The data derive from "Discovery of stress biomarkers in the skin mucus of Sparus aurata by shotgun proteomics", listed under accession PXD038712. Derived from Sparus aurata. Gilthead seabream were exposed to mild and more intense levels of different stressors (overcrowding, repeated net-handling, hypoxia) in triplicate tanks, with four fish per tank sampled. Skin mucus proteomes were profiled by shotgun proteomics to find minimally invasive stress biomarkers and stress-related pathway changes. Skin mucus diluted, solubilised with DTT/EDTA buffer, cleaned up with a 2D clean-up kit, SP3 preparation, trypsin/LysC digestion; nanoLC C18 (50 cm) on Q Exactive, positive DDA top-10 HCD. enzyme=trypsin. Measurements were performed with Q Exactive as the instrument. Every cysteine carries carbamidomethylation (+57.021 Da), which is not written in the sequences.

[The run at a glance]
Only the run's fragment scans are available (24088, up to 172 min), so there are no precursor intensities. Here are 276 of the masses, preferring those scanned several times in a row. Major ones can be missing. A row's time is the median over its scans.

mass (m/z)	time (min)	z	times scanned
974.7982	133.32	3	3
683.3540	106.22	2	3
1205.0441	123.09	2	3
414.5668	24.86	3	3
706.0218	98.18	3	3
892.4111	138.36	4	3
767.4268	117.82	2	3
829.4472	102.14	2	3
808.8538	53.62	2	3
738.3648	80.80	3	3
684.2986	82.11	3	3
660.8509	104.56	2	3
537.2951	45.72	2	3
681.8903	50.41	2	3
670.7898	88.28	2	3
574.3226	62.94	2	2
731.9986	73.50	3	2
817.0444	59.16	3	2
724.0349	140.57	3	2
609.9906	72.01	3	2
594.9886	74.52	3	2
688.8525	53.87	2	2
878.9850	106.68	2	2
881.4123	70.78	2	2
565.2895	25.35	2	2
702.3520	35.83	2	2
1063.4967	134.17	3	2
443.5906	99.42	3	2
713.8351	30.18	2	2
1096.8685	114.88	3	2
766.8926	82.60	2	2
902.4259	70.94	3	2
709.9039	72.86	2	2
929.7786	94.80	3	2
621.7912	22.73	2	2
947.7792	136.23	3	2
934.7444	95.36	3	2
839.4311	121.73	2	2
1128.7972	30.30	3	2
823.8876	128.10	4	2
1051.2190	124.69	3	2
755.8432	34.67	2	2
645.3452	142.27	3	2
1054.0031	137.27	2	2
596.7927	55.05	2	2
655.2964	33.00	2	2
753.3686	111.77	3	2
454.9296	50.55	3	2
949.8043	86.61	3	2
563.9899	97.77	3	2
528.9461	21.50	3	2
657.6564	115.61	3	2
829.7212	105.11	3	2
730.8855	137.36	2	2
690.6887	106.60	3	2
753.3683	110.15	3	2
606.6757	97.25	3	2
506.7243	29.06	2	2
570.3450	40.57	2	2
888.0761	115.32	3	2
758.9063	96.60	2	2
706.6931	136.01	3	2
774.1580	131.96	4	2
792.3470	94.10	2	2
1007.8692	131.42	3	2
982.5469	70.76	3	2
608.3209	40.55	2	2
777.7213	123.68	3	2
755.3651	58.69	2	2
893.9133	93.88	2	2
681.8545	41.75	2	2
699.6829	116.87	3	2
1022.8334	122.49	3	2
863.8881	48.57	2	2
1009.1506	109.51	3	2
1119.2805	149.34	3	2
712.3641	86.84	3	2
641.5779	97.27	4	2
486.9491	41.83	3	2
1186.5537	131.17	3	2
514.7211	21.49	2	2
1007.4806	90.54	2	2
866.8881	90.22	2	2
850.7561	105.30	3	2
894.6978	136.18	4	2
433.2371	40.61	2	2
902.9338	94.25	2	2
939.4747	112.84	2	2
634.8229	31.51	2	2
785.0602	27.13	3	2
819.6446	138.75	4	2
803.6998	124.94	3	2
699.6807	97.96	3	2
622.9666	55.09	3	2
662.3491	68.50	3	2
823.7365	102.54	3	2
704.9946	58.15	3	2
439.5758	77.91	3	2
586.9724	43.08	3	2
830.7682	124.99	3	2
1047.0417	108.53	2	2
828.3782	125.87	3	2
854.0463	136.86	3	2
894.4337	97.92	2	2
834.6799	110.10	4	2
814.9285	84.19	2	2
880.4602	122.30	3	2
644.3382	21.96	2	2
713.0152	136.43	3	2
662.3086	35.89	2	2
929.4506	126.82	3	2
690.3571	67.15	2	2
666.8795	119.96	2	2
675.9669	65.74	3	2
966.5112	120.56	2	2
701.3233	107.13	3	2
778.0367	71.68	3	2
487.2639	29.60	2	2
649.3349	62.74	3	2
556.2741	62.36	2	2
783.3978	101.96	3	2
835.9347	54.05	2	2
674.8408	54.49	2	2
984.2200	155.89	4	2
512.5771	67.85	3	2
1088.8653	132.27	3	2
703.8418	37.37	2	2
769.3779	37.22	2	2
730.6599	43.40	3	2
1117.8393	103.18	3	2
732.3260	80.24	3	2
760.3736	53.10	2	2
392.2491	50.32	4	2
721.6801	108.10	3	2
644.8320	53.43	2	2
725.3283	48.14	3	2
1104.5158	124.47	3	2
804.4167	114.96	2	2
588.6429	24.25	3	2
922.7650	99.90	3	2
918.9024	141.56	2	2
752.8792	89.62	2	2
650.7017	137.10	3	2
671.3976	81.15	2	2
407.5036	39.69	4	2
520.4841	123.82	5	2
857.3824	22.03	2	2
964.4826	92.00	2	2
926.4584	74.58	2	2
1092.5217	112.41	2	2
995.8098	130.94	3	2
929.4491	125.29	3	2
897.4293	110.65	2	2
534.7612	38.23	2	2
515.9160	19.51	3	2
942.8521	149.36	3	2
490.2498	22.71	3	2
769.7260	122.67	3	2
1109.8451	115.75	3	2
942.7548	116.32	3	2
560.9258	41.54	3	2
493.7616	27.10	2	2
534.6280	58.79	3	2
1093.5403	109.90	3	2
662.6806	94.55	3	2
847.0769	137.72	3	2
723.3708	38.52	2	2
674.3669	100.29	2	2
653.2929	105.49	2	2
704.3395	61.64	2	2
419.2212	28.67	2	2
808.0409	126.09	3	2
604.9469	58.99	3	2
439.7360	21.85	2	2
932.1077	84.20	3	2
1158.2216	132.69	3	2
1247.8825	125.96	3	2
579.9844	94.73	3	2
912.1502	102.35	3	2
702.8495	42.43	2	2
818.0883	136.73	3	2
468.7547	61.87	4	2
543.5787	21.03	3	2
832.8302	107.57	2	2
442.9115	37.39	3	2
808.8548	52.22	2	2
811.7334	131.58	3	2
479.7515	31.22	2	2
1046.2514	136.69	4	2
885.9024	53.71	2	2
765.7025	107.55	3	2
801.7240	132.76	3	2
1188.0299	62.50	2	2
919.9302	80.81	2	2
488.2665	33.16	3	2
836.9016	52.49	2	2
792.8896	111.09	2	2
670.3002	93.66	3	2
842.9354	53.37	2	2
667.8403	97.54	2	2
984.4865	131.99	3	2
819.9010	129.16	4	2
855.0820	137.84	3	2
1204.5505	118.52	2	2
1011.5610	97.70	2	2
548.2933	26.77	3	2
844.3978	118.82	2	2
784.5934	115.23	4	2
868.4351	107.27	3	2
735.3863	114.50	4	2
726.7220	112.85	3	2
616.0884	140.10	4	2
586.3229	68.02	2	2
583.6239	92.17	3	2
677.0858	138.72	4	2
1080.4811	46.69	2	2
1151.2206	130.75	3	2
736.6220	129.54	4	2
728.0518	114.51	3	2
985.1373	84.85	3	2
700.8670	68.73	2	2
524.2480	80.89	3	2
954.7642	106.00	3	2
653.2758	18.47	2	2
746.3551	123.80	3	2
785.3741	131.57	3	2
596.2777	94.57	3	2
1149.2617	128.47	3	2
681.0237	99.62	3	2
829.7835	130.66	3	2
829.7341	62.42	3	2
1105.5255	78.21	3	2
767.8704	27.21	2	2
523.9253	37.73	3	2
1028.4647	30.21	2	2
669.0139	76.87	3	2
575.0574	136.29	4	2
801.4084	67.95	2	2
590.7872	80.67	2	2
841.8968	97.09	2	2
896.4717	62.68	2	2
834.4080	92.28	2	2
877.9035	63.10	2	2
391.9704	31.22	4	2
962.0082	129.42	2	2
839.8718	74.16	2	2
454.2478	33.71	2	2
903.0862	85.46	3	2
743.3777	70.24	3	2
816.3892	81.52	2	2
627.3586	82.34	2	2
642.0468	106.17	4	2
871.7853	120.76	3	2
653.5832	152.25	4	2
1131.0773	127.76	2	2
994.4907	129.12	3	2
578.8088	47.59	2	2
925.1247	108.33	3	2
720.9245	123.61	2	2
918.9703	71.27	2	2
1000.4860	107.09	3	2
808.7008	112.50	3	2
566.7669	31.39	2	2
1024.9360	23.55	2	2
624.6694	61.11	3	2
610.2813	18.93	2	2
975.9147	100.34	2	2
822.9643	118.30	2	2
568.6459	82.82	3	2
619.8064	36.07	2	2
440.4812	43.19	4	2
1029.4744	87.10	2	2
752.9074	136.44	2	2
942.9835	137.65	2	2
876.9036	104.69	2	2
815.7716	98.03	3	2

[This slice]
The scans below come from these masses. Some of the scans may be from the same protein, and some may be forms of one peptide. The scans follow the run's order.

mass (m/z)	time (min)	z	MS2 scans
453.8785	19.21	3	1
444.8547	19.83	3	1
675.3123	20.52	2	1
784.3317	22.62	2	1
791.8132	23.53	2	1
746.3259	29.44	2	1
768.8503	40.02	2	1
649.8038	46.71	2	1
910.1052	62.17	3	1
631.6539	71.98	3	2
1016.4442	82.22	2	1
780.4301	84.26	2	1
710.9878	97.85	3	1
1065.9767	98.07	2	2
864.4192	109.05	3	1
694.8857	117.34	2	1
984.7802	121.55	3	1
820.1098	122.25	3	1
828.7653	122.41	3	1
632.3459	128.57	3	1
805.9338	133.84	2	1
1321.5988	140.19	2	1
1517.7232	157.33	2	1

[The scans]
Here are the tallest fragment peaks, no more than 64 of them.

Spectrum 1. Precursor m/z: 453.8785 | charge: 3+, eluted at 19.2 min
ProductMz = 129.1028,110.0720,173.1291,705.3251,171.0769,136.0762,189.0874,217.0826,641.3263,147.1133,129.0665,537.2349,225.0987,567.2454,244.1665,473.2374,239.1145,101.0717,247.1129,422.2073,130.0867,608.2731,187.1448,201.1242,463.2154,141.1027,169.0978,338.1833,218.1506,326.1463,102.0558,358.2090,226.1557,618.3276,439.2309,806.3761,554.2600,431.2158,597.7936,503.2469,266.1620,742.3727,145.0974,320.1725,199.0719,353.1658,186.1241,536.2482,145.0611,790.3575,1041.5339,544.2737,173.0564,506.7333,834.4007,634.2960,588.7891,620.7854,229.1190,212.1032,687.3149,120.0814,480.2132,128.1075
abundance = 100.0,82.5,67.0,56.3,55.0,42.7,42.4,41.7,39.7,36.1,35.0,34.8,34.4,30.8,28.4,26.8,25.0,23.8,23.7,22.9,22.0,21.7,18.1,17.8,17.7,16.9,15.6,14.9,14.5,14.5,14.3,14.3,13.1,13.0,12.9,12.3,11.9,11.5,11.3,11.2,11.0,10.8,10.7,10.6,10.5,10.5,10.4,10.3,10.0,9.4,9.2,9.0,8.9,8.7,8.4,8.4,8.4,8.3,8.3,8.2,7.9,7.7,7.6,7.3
Best match: TDLSHTPAN[+0.9840]GM[+15.9949]AK - 99%
Protein: E1 ubiquitin-activating enzyme (uba1, A0A671UQN0)
Peak assignments: 110.0720 -> immonium H, 129.1028 -> y1-H2O, 130.0867 -> y1-NH3, 147.1133 -> y1, 189.0874 -> a2, 199.0719 -> b2-H2O, 201.1242 -> y2-NH3, 217.0826 -> b2, 218.1506 -> y2, 320.1725 -> internal LSH-H2O, 326.1463 -> internal SHT, 338.1833 -> internal LSH, 353.1658 -> y7^2, 358.2090 -> y4-CH4SO, 422.2073 -> y4, 439.2309 -> internal LSHT, 463.2154 -> y9-H2O^2, 473.2374 -> y5-CH4SO, 506.7333 -> y10-H2O^2, 536.2482 -> b5-H2O, 537.2349 -> y5, 544.2737 -> y6-CH4SO, 554.2600 -> b5, 608.2731 -> y6, 620.7854 -> y12-H2O^2, 641.3263 -> y7-CH4SO, 705.3251 -> y7, 742.3727 -> y8-CH4SO, 806.3761 -> y8

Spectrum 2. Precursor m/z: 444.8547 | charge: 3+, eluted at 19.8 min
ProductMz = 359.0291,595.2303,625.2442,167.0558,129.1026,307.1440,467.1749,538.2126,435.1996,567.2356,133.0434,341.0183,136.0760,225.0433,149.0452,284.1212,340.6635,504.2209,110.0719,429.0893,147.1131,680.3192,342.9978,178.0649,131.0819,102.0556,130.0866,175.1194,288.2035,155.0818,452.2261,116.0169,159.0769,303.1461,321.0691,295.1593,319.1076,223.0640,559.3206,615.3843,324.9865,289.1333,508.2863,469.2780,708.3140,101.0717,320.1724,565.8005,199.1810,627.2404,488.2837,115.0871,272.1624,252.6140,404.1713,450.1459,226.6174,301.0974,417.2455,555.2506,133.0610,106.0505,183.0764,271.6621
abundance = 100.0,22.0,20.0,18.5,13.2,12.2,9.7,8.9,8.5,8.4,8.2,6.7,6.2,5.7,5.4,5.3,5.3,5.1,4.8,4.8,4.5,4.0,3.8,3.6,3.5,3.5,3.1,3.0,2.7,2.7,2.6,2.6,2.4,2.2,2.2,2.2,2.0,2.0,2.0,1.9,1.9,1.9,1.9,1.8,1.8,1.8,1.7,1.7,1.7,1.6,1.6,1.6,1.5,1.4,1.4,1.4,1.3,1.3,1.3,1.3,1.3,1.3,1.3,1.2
Best match: YRDCISACCK - 99%
Protein: Serine peptidase inhibitor, Kunitz type 1 a (spint1a, A0A671XD07)
Peak assignments: 129.1026 -> y1-H2O, 130.0866 -> y1-NH3, 133.0434 -> immonium C(cam), 136.0760 -> immonium Y, 147.1131 -> y1, 272.1624 -> internal ISA, 289.1333 -> y2-H2O, 301.0974 -> internal SAC-H2O, 303.1461 -> b2-NH3, 307.1440 -> y2, 319.1076 -> internal SAC, 320.1724 -> b2, 435.1996 -> b3, 450.1459 -> y3-NH3, 467.1749 -> y3, 538.2126 -> y4, 567.2356 -> a4, 595.2303 -> b4, 625.2442 -> y5, 680.3192 -> a5, 708.3140 -> b5

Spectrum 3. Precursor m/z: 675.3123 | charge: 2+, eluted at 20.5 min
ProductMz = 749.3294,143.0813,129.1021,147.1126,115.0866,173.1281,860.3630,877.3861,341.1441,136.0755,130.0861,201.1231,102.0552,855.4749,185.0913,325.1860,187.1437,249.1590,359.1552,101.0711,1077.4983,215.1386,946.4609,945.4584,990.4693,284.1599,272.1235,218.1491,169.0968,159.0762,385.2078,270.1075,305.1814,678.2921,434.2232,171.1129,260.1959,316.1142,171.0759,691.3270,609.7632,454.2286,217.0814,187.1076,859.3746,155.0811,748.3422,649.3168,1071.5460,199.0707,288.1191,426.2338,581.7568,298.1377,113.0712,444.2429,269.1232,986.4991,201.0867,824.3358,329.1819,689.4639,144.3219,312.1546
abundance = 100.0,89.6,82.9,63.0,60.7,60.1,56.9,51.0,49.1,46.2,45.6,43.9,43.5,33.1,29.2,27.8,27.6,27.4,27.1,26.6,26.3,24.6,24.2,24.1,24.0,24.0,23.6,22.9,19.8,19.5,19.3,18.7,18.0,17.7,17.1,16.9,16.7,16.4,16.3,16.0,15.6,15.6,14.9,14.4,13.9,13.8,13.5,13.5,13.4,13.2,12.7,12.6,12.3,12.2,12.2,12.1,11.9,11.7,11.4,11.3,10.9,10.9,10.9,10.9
Best match: IGTGGGSESNDDIK - 90%
Protein: Family with sequence similarity 234 member A (LOC115571123, A0A671W4I4)
Peak assignments: 102.0552 -> immonium E, 129.1021 -> y1-H2O, 130.0861 -> y1-NH3, 147.1126 -> y1, 171.1129 -> b2, 260.1959 -> y2, 329.1819 -> b4, 609.7632 -> y13-H2O^2, 691.3270 -> y6, 860.3630 -> b10
Likely co-fragmented peptide: AAESIQAEDESAK [z=2] - 143.0813 -> b2, 218.1491 -> y2, 272.1235 -> b3, 305.1814 -> y3, 359.1552 -> b4, 434.2232 -> y4, 678.2921 -> y6, 749.3294 -> y7, 877.3861 -> y8, 990.4693 -> y9, 1077.4983 -> y10

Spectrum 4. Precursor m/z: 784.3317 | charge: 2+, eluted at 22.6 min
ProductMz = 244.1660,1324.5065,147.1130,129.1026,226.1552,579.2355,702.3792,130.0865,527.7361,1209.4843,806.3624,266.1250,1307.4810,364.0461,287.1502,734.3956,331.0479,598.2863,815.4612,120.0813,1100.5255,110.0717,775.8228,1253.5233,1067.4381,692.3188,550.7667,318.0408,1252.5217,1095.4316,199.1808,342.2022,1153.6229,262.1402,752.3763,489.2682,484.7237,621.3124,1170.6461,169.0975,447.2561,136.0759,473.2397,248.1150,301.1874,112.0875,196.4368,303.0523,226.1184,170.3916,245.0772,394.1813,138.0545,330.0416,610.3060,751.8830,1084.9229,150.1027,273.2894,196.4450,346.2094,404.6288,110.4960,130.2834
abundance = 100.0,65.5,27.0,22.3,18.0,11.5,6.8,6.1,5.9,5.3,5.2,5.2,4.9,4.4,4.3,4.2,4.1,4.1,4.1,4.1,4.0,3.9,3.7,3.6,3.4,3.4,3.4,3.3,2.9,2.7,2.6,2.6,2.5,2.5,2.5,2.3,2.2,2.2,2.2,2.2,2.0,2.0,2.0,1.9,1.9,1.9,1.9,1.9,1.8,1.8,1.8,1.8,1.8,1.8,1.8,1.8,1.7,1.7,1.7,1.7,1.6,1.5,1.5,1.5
Best match: FRCDINCENDPK - 99%
Protein: Alpha-galactosidase (NAGA, A0A671WXG3)
Peak assignments: 112.0875 -> immonium R-NH3, 120.0813 -> immonium F, 129.1026 -> y1-H2O, 130.0865 -> y1-NH3, 147.1130 -> y1, 226.1552 -> y2-H2O, 244.1660 -> y2, 287.1502 -> b2-NH3, 473.2397 -> y4, 579.2355 -> b4, 692.3188 -> b5, 775.8228 -> precursor-NH3^2, 806.3624 -> b6, 1067.4381 -> a8, 1095.4316 -> b8, 1209.4843 -> b9, 1307.4810 -> b10-NH3, 1324.5065 -> b10

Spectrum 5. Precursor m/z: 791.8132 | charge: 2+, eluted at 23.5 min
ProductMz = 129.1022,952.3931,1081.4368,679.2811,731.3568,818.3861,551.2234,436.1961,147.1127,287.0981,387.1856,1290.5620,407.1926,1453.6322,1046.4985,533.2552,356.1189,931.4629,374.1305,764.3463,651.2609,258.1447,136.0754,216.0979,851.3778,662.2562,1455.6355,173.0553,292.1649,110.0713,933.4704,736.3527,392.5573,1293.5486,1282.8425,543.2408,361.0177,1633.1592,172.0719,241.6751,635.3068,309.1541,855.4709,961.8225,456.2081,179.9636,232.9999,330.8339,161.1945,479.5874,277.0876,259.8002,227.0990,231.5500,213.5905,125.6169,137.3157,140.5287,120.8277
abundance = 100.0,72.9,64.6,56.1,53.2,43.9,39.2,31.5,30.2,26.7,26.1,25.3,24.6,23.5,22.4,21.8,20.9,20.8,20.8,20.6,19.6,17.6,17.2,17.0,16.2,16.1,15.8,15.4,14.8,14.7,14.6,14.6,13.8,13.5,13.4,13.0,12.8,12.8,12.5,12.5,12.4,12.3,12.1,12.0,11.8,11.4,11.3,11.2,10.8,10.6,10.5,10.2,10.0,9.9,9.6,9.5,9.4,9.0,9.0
Best match: DGNSQECIQDCTR - 99%
Protein: Sperm associated antigen 1 (SPAG1, A0A671VBE9)
Peak assignments: 173.0553 -> b2, 287.0981 -> b3, 356.1189 -> b4-H2O, 374.1305 -> b4, 436.1961 -> y3, 551.2234 -> y4, 662.2562 -> y5-NH3, 679.2811 -> y5, 952.3931 -> y7, 1081.4368 -> y8

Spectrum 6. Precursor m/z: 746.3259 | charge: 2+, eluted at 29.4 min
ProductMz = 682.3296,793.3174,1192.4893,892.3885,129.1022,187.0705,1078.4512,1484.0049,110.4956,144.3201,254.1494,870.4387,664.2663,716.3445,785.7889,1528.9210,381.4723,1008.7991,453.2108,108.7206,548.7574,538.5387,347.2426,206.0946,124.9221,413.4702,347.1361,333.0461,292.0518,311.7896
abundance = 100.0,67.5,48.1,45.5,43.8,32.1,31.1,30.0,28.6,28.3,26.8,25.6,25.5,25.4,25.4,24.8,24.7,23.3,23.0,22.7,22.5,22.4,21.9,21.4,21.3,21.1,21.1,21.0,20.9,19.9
Best match: EGINGEVEEESN[+0.9840]GK - 70%
Protein: Protein phosphatase 1G (PPM1G, A0A671YMP4), if the peptide is right
Peak assignments: 129.1022 -> y1-H2O, 187.0705 -> b2, 453.2108 -> b5-H2O, 664.2663 -> y6, 793.3174 -> y7, 892.3885 -> y8, 1078.4512 -> y10, 1192.4893 -> y11

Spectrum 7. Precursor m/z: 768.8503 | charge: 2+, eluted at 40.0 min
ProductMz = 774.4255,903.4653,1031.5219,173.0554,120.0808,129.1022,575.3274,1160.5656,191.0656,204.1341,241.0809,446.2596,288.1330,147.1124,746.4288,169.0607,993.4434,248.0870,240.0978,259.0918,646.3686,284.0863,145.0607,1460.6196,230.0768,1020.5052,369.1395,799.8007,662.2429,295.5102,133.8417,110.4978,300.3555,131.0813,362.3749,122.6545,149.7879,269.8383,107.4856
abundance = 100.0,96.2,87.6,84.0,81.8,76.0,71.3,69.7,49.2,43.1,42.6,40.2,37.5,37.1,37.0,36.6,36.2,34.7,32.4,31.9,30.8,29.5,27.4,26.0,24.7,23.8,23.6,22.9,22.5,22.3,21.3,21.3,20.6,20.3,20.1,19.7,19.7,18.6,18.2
Best match: ASFLRAQEQEEGDG - 99%
Protein: Large ribosomal subunit protein uL18 (RPL5, A0A671XQT6)
Peak assignments: 120.0808 -> immonium F, 131.0813 -> a2, 173.0554 -> y2-H2O, 191.0656 -> y2, 230.0768 -> y3-H2O, 241.0809 -> internal EE-H2O, 248.0870 -> y3, 259.0918 -> internal EE, 288.1330 -> b3-H2O, 575.3274 -> b5, 646.3686 -> b6, 746.4288 -> a7, 774.4255 -> b7, 903.4653 -> b8, 1031.5219 -> b9, 1160.5656 -> b10

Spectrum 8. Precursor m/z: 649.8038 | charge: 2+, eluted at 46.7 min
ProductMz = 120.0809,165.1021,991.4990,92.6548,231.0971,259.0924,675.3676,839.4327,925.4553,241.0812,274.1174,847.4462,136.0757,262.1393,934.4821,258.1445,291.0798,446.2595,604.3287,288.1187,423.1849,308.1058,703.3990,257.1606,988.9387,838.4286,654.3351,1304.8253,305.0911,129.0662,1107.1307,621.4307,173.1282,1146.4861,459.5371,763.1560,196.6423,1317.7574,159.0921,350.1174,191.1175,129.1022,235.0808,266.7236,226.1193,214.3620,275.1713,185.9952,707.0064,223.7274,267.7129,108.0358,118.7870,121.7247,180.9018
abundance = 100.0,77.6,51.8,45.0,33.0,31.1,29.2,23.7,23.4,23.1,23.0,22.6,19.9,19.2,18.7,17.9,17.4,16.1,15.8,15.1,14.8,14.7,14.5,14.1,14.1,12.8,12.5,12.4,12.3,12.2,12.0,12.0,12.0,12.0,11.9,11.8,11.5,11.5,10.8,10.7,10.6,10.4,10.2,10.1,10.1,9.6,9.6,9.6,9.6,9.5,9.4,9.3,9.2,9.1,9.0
Best match: FCGSGSVASLADK - 99%
Protein: CWF19-like protein 1 (CWF19L1, A0A671YAG3)
Peak assignments: 120.0809 -> immonium F, 129.1022 -> y1-H2O, 258.1445 -> internal SVA, 262.1393 -> y2, 305.0911 -> internal CGS, 308.1058 -> b2, 446.2595 -> y4, 604.3287 -> y6, 703.3990 -> y7, 847.4462 -> y9, 934.4821 -> y10, 991.4990 -> y11

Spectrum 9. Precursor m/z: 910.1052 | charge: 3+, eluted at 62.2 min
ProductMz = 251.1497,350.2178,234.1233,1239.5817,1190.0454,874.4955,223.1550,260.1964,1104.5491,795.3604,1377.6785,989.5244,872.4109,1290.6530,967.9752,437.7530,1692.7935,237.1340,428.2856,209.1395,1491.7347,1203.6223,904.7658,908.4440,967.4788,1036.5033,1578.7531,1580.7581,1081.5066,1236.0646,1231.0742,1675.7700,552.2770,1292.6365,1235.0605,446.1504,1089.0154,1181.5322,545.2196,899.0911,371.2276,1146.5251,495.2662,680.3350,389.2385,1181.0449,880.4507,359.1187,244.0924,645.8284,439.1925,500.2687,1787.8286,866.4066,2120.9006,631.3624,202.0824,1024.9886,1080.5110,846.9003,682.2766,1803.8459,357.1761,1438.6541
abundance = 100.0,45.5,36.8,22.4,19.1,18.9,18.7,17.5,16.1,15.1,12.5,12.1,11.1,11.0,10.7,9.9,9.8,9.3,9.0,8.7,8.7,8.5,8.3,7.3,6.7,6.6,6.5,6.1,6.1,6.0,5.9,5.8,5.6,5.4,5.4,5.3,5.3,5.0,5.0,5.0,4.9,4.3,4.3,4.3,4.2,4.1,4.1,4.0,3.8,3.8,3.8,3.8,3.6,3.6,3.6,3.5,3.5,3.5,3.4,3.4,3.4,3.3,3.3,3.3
Best match: IHVSDQDLQNSNSSVDDSRLEELK - 99%
Protein: E1 ubiquitin-activating enzyme (uba1, A0A671UQN0)
Peak assignments: 202.0824 -> internal NS, 209.1395 -> internal HV-CO, 223.1550 -> a2, 237.1340 -> internal HV, 244.0924 -> internal DQ, 251.1497 -> b2, 260.1964 -> y2, 350.2178 -> b3, 357.1761 -> internal QDL, 359.1187 -> internal DQD, 371.2276 -> y3-H2O, 389.2385 -> y3, 437.7530 -> y7^2, 439.1925 -> internal HVSD, 446.1504 -> internal SDQD, 495.2662 -> y8^2, 500.2687 -> y4-H2O, 552.2770 -> b5, 631.3624 -> y5, 645.8284 -> y11^2, 680.3350 -> b6, 795.3604 -> b7, 846.9003 -> y15^2, 872.4109 -> y23^3, 874.4955 -> y7, 880.4507 -> a8, 908.4440 -> b8, 967.4788 -> y17^2, 967.9752 -> y17^2 iso1, 989.5244 -> y8, 1024.9886 -> y18^2, 1036.5033 -> b9, 1080.5110 -> y19-NH3^2, 1089.0154 -> y19^2, 1104.5491 -> y9, 1146.5251 -> y20^2, 1181.0449 -> y21-H2O^2, 1181.5322 -> y21-NH3^2, 1190.0454 -> y21^2, 1203.6223 -> y10, 1231.0742 -> y22-NH3^2, 1235.0605 -> b22^2, 1239.5817 -> y22^2, 1290.6530 -> y11, 1377.6785 -> y12, 1438.6541 -> b13, 1491.7347 -> y13, 1578.7531 -> y14, 1675.7700 -> y15-NH3, 1692.7935 -> y15, 1803.8459 -> y16-NH3

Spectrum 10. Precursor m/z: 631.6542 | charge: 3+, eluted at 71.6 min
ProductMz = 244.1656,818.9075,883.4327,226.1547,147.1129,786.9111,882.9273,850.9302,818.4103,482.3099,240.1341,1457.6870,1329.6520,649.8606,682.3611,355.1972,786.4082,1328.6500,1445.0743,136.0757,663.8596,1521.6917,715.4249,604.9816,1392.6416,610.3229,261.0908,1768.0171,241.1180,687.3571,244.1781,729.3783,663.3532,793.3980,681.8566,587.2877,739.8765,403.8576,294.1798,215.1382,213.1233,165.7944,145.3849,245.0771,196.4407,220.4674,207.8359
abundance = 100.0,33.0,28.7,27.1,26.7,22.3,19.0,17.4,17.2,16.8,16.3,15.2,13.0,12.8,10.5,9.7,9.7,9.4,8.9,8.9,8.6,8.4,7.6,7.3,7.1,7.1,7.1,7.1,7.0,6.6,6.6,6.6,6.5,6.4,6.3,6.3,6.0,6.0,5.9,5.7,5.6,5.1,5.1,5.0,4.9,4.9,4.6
Best match: KEASDLLRSELMM[+15.9949]EPK - 75% / KEASDLLRSELM[+15.9949]MEPK - 10%
The fragments leave the site open.
Protein: EF-hand domain-containing protein (A0A671W847)
Peak assignments, assuming the first: 147.1129 -> y1, 226.1547 -> y2-H2O, 240.1341 -> b2-H2O, 241.1180 -> b2-NH3, 244.1656 -> y2, 355.1972 -> y3-H2O, 587.2877 -> y5-CH4SO, 610.3229 -> precursor-CH4SO^3, 649.8606 -> y11-CH4SO^2, 681.8566 -> y11^2, 687.3571 -> b12^2, 786.4082 -> y14-CH4SO^2, 818.4103 -> y14^2, 818.9075 -> y14^2 iso1, 850.9302 -> y15-CH4SO^2, 882.9273 -> y15^2, 883.4327 -> y15^2 iso1

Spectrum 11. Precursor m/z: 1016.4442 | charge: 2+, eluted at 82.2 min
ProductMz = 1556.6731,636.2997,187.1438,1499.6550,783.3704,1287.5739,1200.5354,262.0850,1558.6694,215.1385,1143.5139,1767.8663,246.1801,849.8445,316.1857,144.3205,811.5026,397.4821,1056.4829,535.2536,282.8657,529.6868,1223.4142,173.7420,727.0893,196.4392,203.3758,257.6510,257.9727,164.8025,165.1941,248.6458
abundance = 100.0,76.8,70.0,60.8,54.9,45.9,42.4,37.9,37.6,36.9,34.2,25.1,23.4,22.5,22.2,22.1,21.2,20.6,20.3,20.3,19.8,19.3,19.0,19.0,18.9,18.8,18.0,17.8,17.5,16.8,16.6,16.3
Best match: TLTCGPDSGSCLFTCEVK - 99%
Protein: Ig-like domain-containing protein (A0A671W098)
Peak assignments: 187.1438 -> a2, 215.1385 -> b2, 246.1801 -> y2, 262.0850 -> internal TC, 316.1857 -> b3, 535.2536 -> y4, 636.2997 -> y5, 783.3704 -> y6, 849.8445 -> y15-H2O^2, 1056.4829 -> y8, 1143.5139 -> y9, 1200.5354 -> y10, 1287.5739 -> y11, 1499.6550 -> y13, 1556.6731 -> y14

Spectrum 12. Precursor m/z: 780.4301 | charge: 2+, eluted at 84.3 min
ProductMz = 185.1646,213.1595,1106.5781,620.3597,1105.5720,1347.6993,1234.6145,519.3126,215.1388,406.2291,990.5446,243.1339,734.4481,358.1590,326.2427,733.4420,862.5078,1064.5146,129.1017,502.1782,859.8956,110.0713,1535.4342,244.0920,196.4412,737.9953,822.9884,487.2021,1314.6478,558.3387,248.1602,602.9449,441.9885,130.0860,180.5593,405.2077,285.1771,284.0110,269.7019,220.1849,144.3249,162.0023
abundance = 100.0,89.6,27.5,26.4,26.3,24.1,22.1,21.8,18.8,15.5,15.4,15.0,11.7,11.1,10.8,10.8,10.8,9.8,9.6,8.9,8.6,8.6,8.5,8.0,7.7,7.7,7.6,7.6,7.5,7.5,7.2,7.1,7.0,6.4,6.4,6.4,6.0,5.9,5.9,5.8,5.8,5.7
Best match: IVIEDEQLTLGTTK - 99%
Protein: Twinfilin-1 (TWF1, A0A671YCK4)
Peak assignments: 129.1017 -> y1-H2O, 130.0860 -> y1-NH3, 185.1646 -> a2, 213.1595 -> b2, 215.1388 -> internal LT, 243.1339 -> internal IE, 248.1602 -> y2, 326.2427 -> b3, 358.1590 -> internal IED, 406.2291 -> y4, 487.2021 -> internal IEDE, 502.1782 -> internal EDEQ, 519.3126 -> y5, 620.3597 -> y6, 733.4420 -> y7, 990.5446 -> y9, 1105.5720 -> y10, 1106.5781 -> y10 iso1, 1234.6145 -> y11, 1347.6993 -> y12

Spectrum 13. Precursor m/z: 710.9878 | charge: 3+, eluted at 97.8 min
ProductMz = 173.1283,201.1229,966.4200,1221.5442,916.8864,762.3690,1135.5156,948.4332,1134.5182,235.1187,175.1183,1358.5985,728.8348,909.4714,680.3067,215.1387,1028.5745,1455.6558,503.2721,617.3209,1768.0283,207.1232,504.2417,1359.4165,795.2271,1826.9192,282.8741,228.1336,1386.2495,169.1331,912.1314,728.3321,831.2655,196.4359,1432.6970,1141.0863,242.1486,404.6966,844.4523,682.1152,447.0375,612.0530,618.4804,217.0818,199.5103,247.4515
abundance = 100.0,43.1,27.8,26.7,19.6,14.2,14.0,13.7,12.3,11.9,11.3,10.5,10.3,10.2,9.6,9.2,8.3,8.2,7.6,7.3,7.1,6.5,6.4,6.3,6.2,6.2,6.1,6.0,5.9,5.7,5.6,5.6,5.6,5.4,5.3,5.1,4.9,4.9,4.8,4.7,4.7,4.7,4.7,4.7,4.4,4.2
Best match: SIVTDCPHSWADCVAWAR - 99%
Protein: E1 ubiquitin-activating enzyme (uba1, A0A671UQN0)
Peak assignments: 173.1283 -> a2, 175.1183 -> y1, 201.1229 -> b2, 207.1232 -> internal PH-CO, 217.0818 -> internal TD, 235.1187 -> internal PH, 503.2721 -> y4, 728.3321 -> y12^2, 762.3690 -> y6, 948.4332 -> y8, 1134.5182 -> y9, 1135.5156 -> y9 iso1, 1221.5442 -> y10, 1358.5985 -> y11, 1455.6558 -> y12
Likely co-fragmented peptide: LGGLTQAPGNPVLAVQINQDK [z=3] - 228.1336 -> b3, 504.2417 -> y4, 617.3209 -> y5, 844.4523 -> y7, 909.4714 -> b10, 1028.5745 -> y9

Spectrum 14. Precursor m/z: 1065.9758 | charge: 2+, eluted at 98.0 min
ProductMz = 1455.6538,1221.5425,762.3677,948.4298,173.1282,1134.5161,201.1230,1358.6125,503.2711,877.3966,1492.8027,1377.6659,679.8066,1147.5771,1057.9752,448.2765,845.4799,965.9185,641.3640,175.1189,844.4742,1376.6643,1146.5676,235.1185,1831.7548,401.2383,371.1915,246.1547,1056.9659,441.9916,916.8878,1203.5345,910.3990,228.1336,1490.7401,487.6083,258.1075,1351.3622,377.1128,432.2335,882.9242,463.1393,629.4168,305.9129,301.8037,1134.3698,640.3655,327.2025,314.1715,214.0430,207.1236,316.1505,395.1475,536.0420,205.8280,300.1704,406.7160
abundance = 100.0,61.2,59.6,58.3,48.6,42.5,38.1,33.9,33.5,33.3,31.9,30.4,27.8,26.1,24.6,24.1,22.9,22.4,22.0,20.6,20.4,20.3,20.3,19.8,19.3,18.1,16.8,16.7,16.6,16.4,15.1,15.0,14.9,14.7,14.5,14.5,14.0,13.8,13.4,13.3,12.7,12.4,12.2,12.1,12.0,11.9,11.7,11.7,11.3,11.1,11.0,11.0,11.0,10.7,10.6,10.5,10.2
The same neutral mass as scan 13, in a different charge state and at about the same time. Shared peaks include that scan's y1, y4, y6, y8, y9, y10, y11 and y12.
Best match: SIVTDCPHSWADCVAWAR - 99%
Protein: E1 ubiquitin-activating enzyme (uba1, A0A671UQN0)
Peak assignments: 173.1282 -> a2, 175.1189 -> y1, 201.1230 -> b2, 207.1236 -> internal PH-CO, 235.1185 -> internal PH, 246.1547 -> y2, 316.1505 -> internal VTD, 377.1128 -> internal TDC, 395.1475 -> internal CPH, 401.2383 -> b4, 432.2335 -> y3, 503.2711 -> y4, 679.8066 -> y11^2, 762.3677 -> y6, 877.3966 -> y7, 910.3990 -> b8, 948.4298 -> y8, 965.9185 -> y16^2, 1056.9659 -> precursor-H2O^2, 1134.5161 -> y9, 1203.5345 -> y10-H2O, 1221.5425 -> y10, 1358.6125 -> y11, 1455.6538 -> y12, 1831.7548 -> y15
Likely co-fragmented peptide: VVQELALTEGDEPEGITSIK [z=2] - 327.2025 -> b3, 448.2765 -> y4, 640.3655 -> b6, 844.4742 -> y8

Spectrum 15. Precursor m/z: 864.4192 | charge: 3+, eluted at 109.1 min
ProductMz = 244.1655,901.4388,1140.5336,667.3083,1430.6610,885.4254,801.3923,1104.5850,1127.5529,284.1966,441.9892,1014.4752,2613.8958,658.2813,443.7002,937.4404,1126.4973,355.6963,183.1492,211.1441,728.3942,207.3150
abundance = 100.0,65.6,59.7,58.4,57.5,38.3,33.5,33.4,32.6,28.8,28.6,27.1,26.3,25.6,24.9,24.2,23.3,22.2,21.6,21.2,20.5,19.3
Best match: KLEIDNGDELTSDFLYEEVHPK - 90%
Protein: Twinfilin-1 (TWF1, A0A671YCK4)
Peak assignments: 244.1655 -> y2, 885.4254 -> b8, 901.4388 -> y7, 1014.4752 -> b9, 1127.5529 -> b10, 1430.6610 -> b13

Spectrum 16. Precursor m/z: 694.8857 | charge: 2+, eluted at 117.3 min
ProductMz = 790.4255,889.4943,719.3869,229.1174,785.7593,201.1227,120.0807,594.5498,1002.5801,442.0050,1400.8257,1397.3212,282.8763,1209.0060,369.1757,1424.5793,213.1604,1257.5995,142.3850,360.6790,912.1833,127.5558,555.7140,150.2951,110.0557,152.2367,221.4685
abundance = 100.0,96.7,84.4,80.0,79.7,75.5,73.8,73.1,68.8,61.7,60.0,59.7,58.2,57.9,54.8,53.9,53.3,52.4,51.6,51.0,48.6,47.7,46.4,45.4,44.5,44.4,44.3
Best match: DLSALVAPLTSSSK - 90%
Protein: CWF19-like protein 1 (CWF19L1, A0A671YAG3)
Peak assignments: 201.1227 -> a2, 229.1174 -> b2, 369.1757 -> b4-H2O, 719.3869 -> y7, 790.4255 -> y8, 889.4943 -> y9, 1002.5801 -> y10

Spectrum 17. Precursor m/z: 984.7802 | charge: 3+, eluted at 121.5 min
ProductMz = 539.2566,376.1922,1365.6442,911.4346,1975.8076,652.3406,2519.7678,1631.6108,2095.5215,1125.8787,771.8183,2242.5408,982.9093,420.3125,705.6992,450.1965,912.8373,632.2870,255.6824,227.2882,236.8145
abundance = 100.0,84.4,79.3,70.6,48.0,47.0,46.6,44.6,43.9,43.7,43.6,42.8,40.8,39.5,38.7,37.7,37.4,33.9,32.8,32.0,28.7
Best match: YSQAIQGYTDSGLDSPEDLCVLYSNR via the M+1 peak - 40% / YSQAIQ[+0.9840]GYTDSGLDSPEDLCVLYSNR - 15%
Either deamidation, or the instrument picked a heavier isotope.
Protein: Sperm associated antigen 1 (SPAG1, A0A671VBE9), if the peptide is right
Peak assignments, assuming the first: 376.1922 -> y3, 450.1965 -> b4, 539.2566 -> y4, 652.3406 -> y5, 1365.6442 -> y11

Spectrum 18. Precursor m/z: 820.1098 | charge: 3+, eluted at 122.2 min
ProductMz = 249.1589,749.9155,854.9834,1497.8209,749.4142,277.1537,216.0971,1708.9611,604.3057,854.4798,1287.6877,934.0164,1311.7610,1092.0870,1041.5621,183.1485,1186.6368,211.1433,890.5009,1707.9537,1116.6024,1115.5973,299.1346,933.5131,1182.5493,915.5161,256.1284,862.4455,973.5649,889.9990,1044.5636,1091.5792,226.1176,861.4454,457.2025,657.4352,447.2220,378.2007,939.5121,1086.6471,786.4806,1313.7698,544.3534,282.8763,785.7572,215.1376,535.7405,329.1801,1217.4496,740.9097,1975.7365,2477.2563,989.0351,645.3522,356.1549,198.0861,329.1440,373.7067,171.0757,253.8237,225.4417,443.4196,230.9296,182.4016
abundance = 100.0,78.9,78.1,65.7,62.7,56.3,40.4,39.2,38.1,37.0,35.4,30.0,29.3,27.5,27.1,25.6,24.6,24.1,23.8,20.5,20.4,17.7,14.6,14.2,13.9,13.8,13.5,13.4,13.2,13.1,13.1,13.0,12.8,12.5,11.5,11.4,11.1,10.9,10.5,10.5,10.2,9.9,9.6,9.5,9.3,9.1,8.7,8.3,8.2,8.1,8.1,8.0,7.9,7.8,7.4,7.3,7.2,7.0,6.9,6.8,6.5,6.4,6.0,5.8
Best match: YLTSQSAPLPLTAAEEELRQIK - 99%
Protein: Twinfilin-1 (TWF1, A0A671YCK4)
Peak assignments: 183.1485 -> internal PL-CO, 198.0861 -> internal SQ-H2O, 211.1433 -> internal PL, 215.1376 -> internal LT, 216.0971 -> internal SQ, 249.1589 -> a2, 256.1284 -> internal SAP, 277.1537 -> b2, 378.2007 -> b3, 447.2220 -> b4-H2O, 544.3534 -> y4, 657.4352 -> y5, 749.4142 -> y13^2, 749.9155 -> y13^2 iso1, 786.4806 -> y6, 854.4798 -> y15^2, 889.9990 -> y16^2, 890.5009 -> y16^2 iso1, 915.5161 -> y7, 933.5131 -> y17^2, 934.0164 -> y17^2 iso1, 989.0351 -> y18-NH3^2, 1044.5636 -> y8, 1091.5792 -> y20^2, 1092.0870 -> y20^2 iso1, 1115.5973 -> y9, 1116.6024 -> y9 iso1, 1186.6368 -> y10, 1287.6877 -> y11, 1497.8209 -> y13, 1707.9537 -> y15, 1708.9611 -> y15 iso1

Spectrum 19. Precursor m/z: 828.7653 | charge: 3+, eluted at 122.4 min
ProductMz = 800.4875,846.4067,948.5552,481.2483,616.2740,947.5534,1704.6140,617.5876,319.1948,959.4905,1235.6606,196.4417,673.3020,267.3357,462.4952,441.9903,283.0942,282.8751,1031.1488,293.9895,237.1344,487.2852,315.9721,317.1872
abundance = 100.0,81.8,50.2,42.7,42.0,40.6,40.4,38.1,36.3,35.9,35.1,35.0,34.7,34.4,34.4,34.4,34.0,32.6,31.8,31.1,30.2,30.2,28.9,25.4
Best match: VHTQGPPEIFSDTQFPSLLATAK - 90%
Protein: Carnitine deficiency-associated gene expressed in ventricle 3 (CDV3, A0A671XH40)
Peak assignments: 237.1344 -> b2, 319.1948 -> y3, 800.4875 -> y8, 846.4067 -> b8, 947.5534 -> y9, 959.4905 -> b9

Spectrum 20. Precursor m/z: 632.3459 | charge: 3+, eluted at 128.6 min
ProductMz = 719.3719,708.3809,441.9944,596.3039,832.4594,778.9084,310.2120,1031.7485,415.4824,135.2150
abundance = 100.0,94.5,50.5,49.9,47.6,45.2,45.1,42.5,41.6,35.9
Best match: QRYFLVGAGAIGCELLK - 60%
Protein: E1 ubiquitin-activating enzyme (uba1, A0A671UQN0), if the peptide is right
Peak assignments: 708.3809 -> b5, 719.3719 -> y6, 832.4594 -> y7

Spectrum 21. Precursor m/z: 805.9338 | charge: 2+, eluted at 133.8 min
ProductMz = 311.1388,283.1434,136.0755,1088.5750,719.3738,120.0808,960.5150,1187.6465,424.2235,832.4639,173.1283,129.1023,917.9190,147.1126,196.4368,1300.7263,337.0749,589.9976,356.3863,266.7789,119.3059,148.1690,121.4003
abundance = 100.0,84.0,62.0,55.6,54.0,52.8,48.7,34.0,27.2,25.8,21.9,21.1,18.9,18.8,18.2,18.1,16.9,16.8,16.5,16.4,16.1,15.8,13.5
Best match: YFLVGAGAIGCELLK - 99%
Protein: E1 ubiquitin-activating enzyme (uba1, A0A671UQN0)
Peak assignments: 120.0808 -> immonium F, 129.1023 -> y1-H2O, 136.0755 -> immonium Y, 147.1126 -> y1, 283.1434 -> a2, 311.1388 -> b2, 424.2235 -> b3, 719.3738 -> y6, 832.4639 -> y7, 960.5150 -> y9, 1088.5750 -> y11, 1187.6465 -> y12, 1300.7263 -> y13

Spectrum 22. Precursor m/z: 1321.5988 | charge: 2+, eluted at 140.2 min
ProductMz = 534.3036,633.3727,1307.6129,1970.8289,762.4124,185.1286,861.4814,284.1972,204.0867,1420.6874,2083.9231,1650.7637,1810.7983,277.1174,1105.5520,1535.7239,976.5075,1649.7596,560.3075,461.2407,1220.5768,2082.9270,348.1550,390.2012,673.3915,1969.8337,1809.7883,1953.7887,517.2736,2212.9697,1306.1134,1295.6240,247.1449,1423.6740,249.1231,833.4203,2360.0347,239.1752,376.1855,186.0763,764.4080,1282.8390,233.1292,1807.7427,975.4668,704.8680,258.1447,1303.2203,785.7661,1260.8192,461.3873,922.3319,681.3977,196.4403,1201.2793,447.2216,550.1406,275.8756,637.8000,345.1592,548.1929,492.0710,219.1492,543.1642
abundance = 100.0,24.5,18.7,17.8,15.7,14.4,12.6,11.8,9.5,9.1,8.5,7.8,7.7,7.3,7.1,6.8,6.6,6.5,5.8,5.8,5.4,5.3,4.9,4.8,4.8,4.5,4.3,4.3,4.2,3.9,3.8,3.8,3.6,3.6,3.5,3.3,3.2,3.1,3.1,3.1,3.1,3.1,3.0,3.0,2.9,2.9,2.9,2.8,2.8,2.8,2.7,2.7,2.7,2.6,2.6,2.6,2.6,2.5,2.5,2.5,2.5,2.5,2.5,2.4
Best match: ALVFELCCNDLSDEDVEVPYVR - 90%
Protein: E1 ubiquitin-activating enzyme (uba1, A0A671UQN0)
Peak assignments: 185.1286 -> b2, 219.1492 -> internal VF-CO, 247.1449 -> internal VF, 249.1231 -> internal FE-CO, 277.1174 -> internal FE, 284.1972 -> b3, 376.1855 -> internal VFE, 390.2012 -> internal FEL, 517.2736 -> y4-NH3, 534.3036 -> y4, 548.1929 -> internal LCCN, 550.1406 -> internal CCND, 560.3075 -> b5, 633.3727 -> y5, 673.3915 -> b6, 762.4124 -> y6, 833.4203 -> b7, 861.4814 -> y7, 976.5075 -> y8, 1105.5520 -> y9, 1220.5768 -> y10, 1307.6129 -> y11, 1420.6874 -> y12, 1535.7239 -> y13, 1649.7596 -> y14, 1650.7637 -> y14 iso1, 1809.7883 -> y15, 1810.7983 -> y15 iso1, 1969.8337 -> y16, 2082.9270 -> y17, 2083.9231 -> y17 iso1

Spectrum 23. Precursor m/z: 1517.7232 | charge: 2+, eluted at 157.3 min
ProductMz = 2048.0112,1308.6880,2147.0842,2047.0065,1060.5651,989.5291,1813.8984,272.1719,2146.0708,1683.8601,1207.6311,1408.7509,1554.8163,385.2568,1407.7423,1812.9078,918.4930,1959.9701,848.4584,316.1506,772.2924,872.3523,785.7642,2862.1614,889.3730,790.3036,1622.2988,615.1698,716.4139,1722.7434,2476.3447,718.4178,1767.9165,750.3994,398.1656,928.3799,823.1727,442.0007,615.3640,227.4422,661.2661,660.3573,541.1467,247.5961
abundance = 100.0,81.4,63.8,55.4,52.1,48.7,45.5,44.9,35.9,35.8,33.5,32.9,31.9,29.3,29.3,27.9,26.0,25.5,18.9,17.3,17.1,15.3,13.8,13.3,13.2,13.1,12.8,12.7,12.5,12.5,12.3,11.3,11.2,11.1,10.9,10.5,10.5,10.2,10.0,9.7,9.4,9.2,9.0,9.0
Best match: SLDMDGNGVVSFEEFVTFAAAMTMVLPR - 99%
Protein: EF-hand domain-containing protein (A0A671W847)
Peak assignments: 272.1719 -> y2, 316.1506 -> b3, 385.2568 -> y3, 615.3640 -> y5, 716.4139 -> y6, 772.2924 -> b8-H2O, 790.3036 -> b8, 872.3523 -> b9-NH3, 889.3730 -> b9, 918.4930 -> y8, 989.5291 -> y9, 1060.5651 -> y10, 1207.6311 -> y11, 1308.6880 -> y12, 1407.7423 -> y13, 1408.7509 -> y13 iso1, 1554.8163 -> y14, 1683.8601 -> y15, 1812.9078 -> y16, 1813.8984 -> y16 iso1, 1959.9701 -> y17, 2047.0065 -> y18, 2048.0112 -> y18 iso1, 2146.0708 -> y19, 2147.0842 -> y19 iso1

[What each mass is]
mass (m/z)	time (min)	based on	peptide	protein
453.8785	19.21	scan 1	TDLSHTPAN[+0.9840]GM[+15.9949]AK	uba1
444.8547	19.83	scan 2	YRDCISACCK	spint1a
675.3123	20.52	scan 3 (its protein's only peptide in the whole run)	IGTGGGSESNDDIK	Family with sequence similarity 234 member A (A0A671W4I4) (rests on one peptide)
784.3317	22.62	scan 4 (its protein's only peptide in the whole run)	FRCDINCENDPK	NAGA (rests on one peptide)
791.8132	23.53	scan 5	DGNSQECIQDCTR	SPAG1
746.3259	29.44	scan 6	EGINGEVEEESN[+0.9840]GK (uncertain)	PPM1G, if the peptide is right
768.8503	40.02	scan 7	ASFLRAQEQEEGDG	RPL5
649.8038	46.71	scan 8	FCGSGSVASLADK	CWF19L1
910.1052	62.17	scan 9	IHVSDQDLQNSNSSVDDSRLEELK	uba1
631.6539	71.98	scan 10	KEASDLLRSELMM[+15.9949]EPK (site uncertain)	EF-hand domain-containing protein (A0A671W847)
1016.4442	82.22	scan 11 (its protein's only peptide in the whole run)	TLTCGPDSGSCLFTCEVK	Ig-like domain-containing protein (A0A671W098) (rests on one peptide)
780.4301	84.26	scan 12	IVIEDEQLTLGTTK	TWF1
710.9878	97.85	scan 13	SIVTDCPHSWADCVAWAR	uba1
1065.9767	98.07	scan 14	SIVTDCPHSWADCVAWAR	uba1
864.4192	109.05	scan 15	KLEIDNGDELTSDFLYEEVHPK	TWF1
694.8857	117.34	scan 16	DLSALVAPLTSSSK	CWF19L1
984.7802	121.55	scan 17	YSQAIQGYTDSGLDSPEDLCVLYSNR via the M+1 peak (only a guess)	SPAG1, if the peptide is right
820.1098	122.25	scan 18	YLTSQSAPLPLTAAEEELRQIK	TWF1
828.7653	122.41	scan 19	VHTQGPPEIFSDTQFPSLLATAK	CDV3
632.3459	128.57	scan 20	QRYFLVGAGAIGCELLK (uncertain)	uba1, if the peptide is right
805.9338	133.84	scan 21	YFLVGAGAIGCELLK	uba1
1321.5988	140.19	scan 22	ALVFELCCNDLSDEDVEVPYVR	uba1
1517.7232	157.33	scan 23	SLDMDGNGVVSFEEFVTFAAAMTMVLPR	EF-hand domain-containing protein (A0A671W847)

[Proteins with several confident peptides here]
- Scans 1, 9, 13, 14, 21 and 22: 5 peptides of E1 ubiquitin-activating enzyme (uba1, A0A671UQN0). These scans cover residues 64-76, 505-519, 727-744, 840-863 and 1065-1086 of its 1090 residues. Scan 20 may belong here too.
- Scans 8 and 16: 2 peptides of CWF19-like protein 1 (CWF19L1, A0A671YAG3). These scans cover residues 134-147 and 176-188 of its 558 residues.
- Scans 10 and 23: 2 peptides of EF-hand domain-containing protein (A0A671W847). These scans cover residues 31-46 and 56-83 of its 88 residues.
- Scans 12, 15 and 18: 3 peptides of Twinfilin-1 (TWF1, A0A671YCK4). These scans cover residues 31-44, 138-159 and 295-316 of its 350 residues.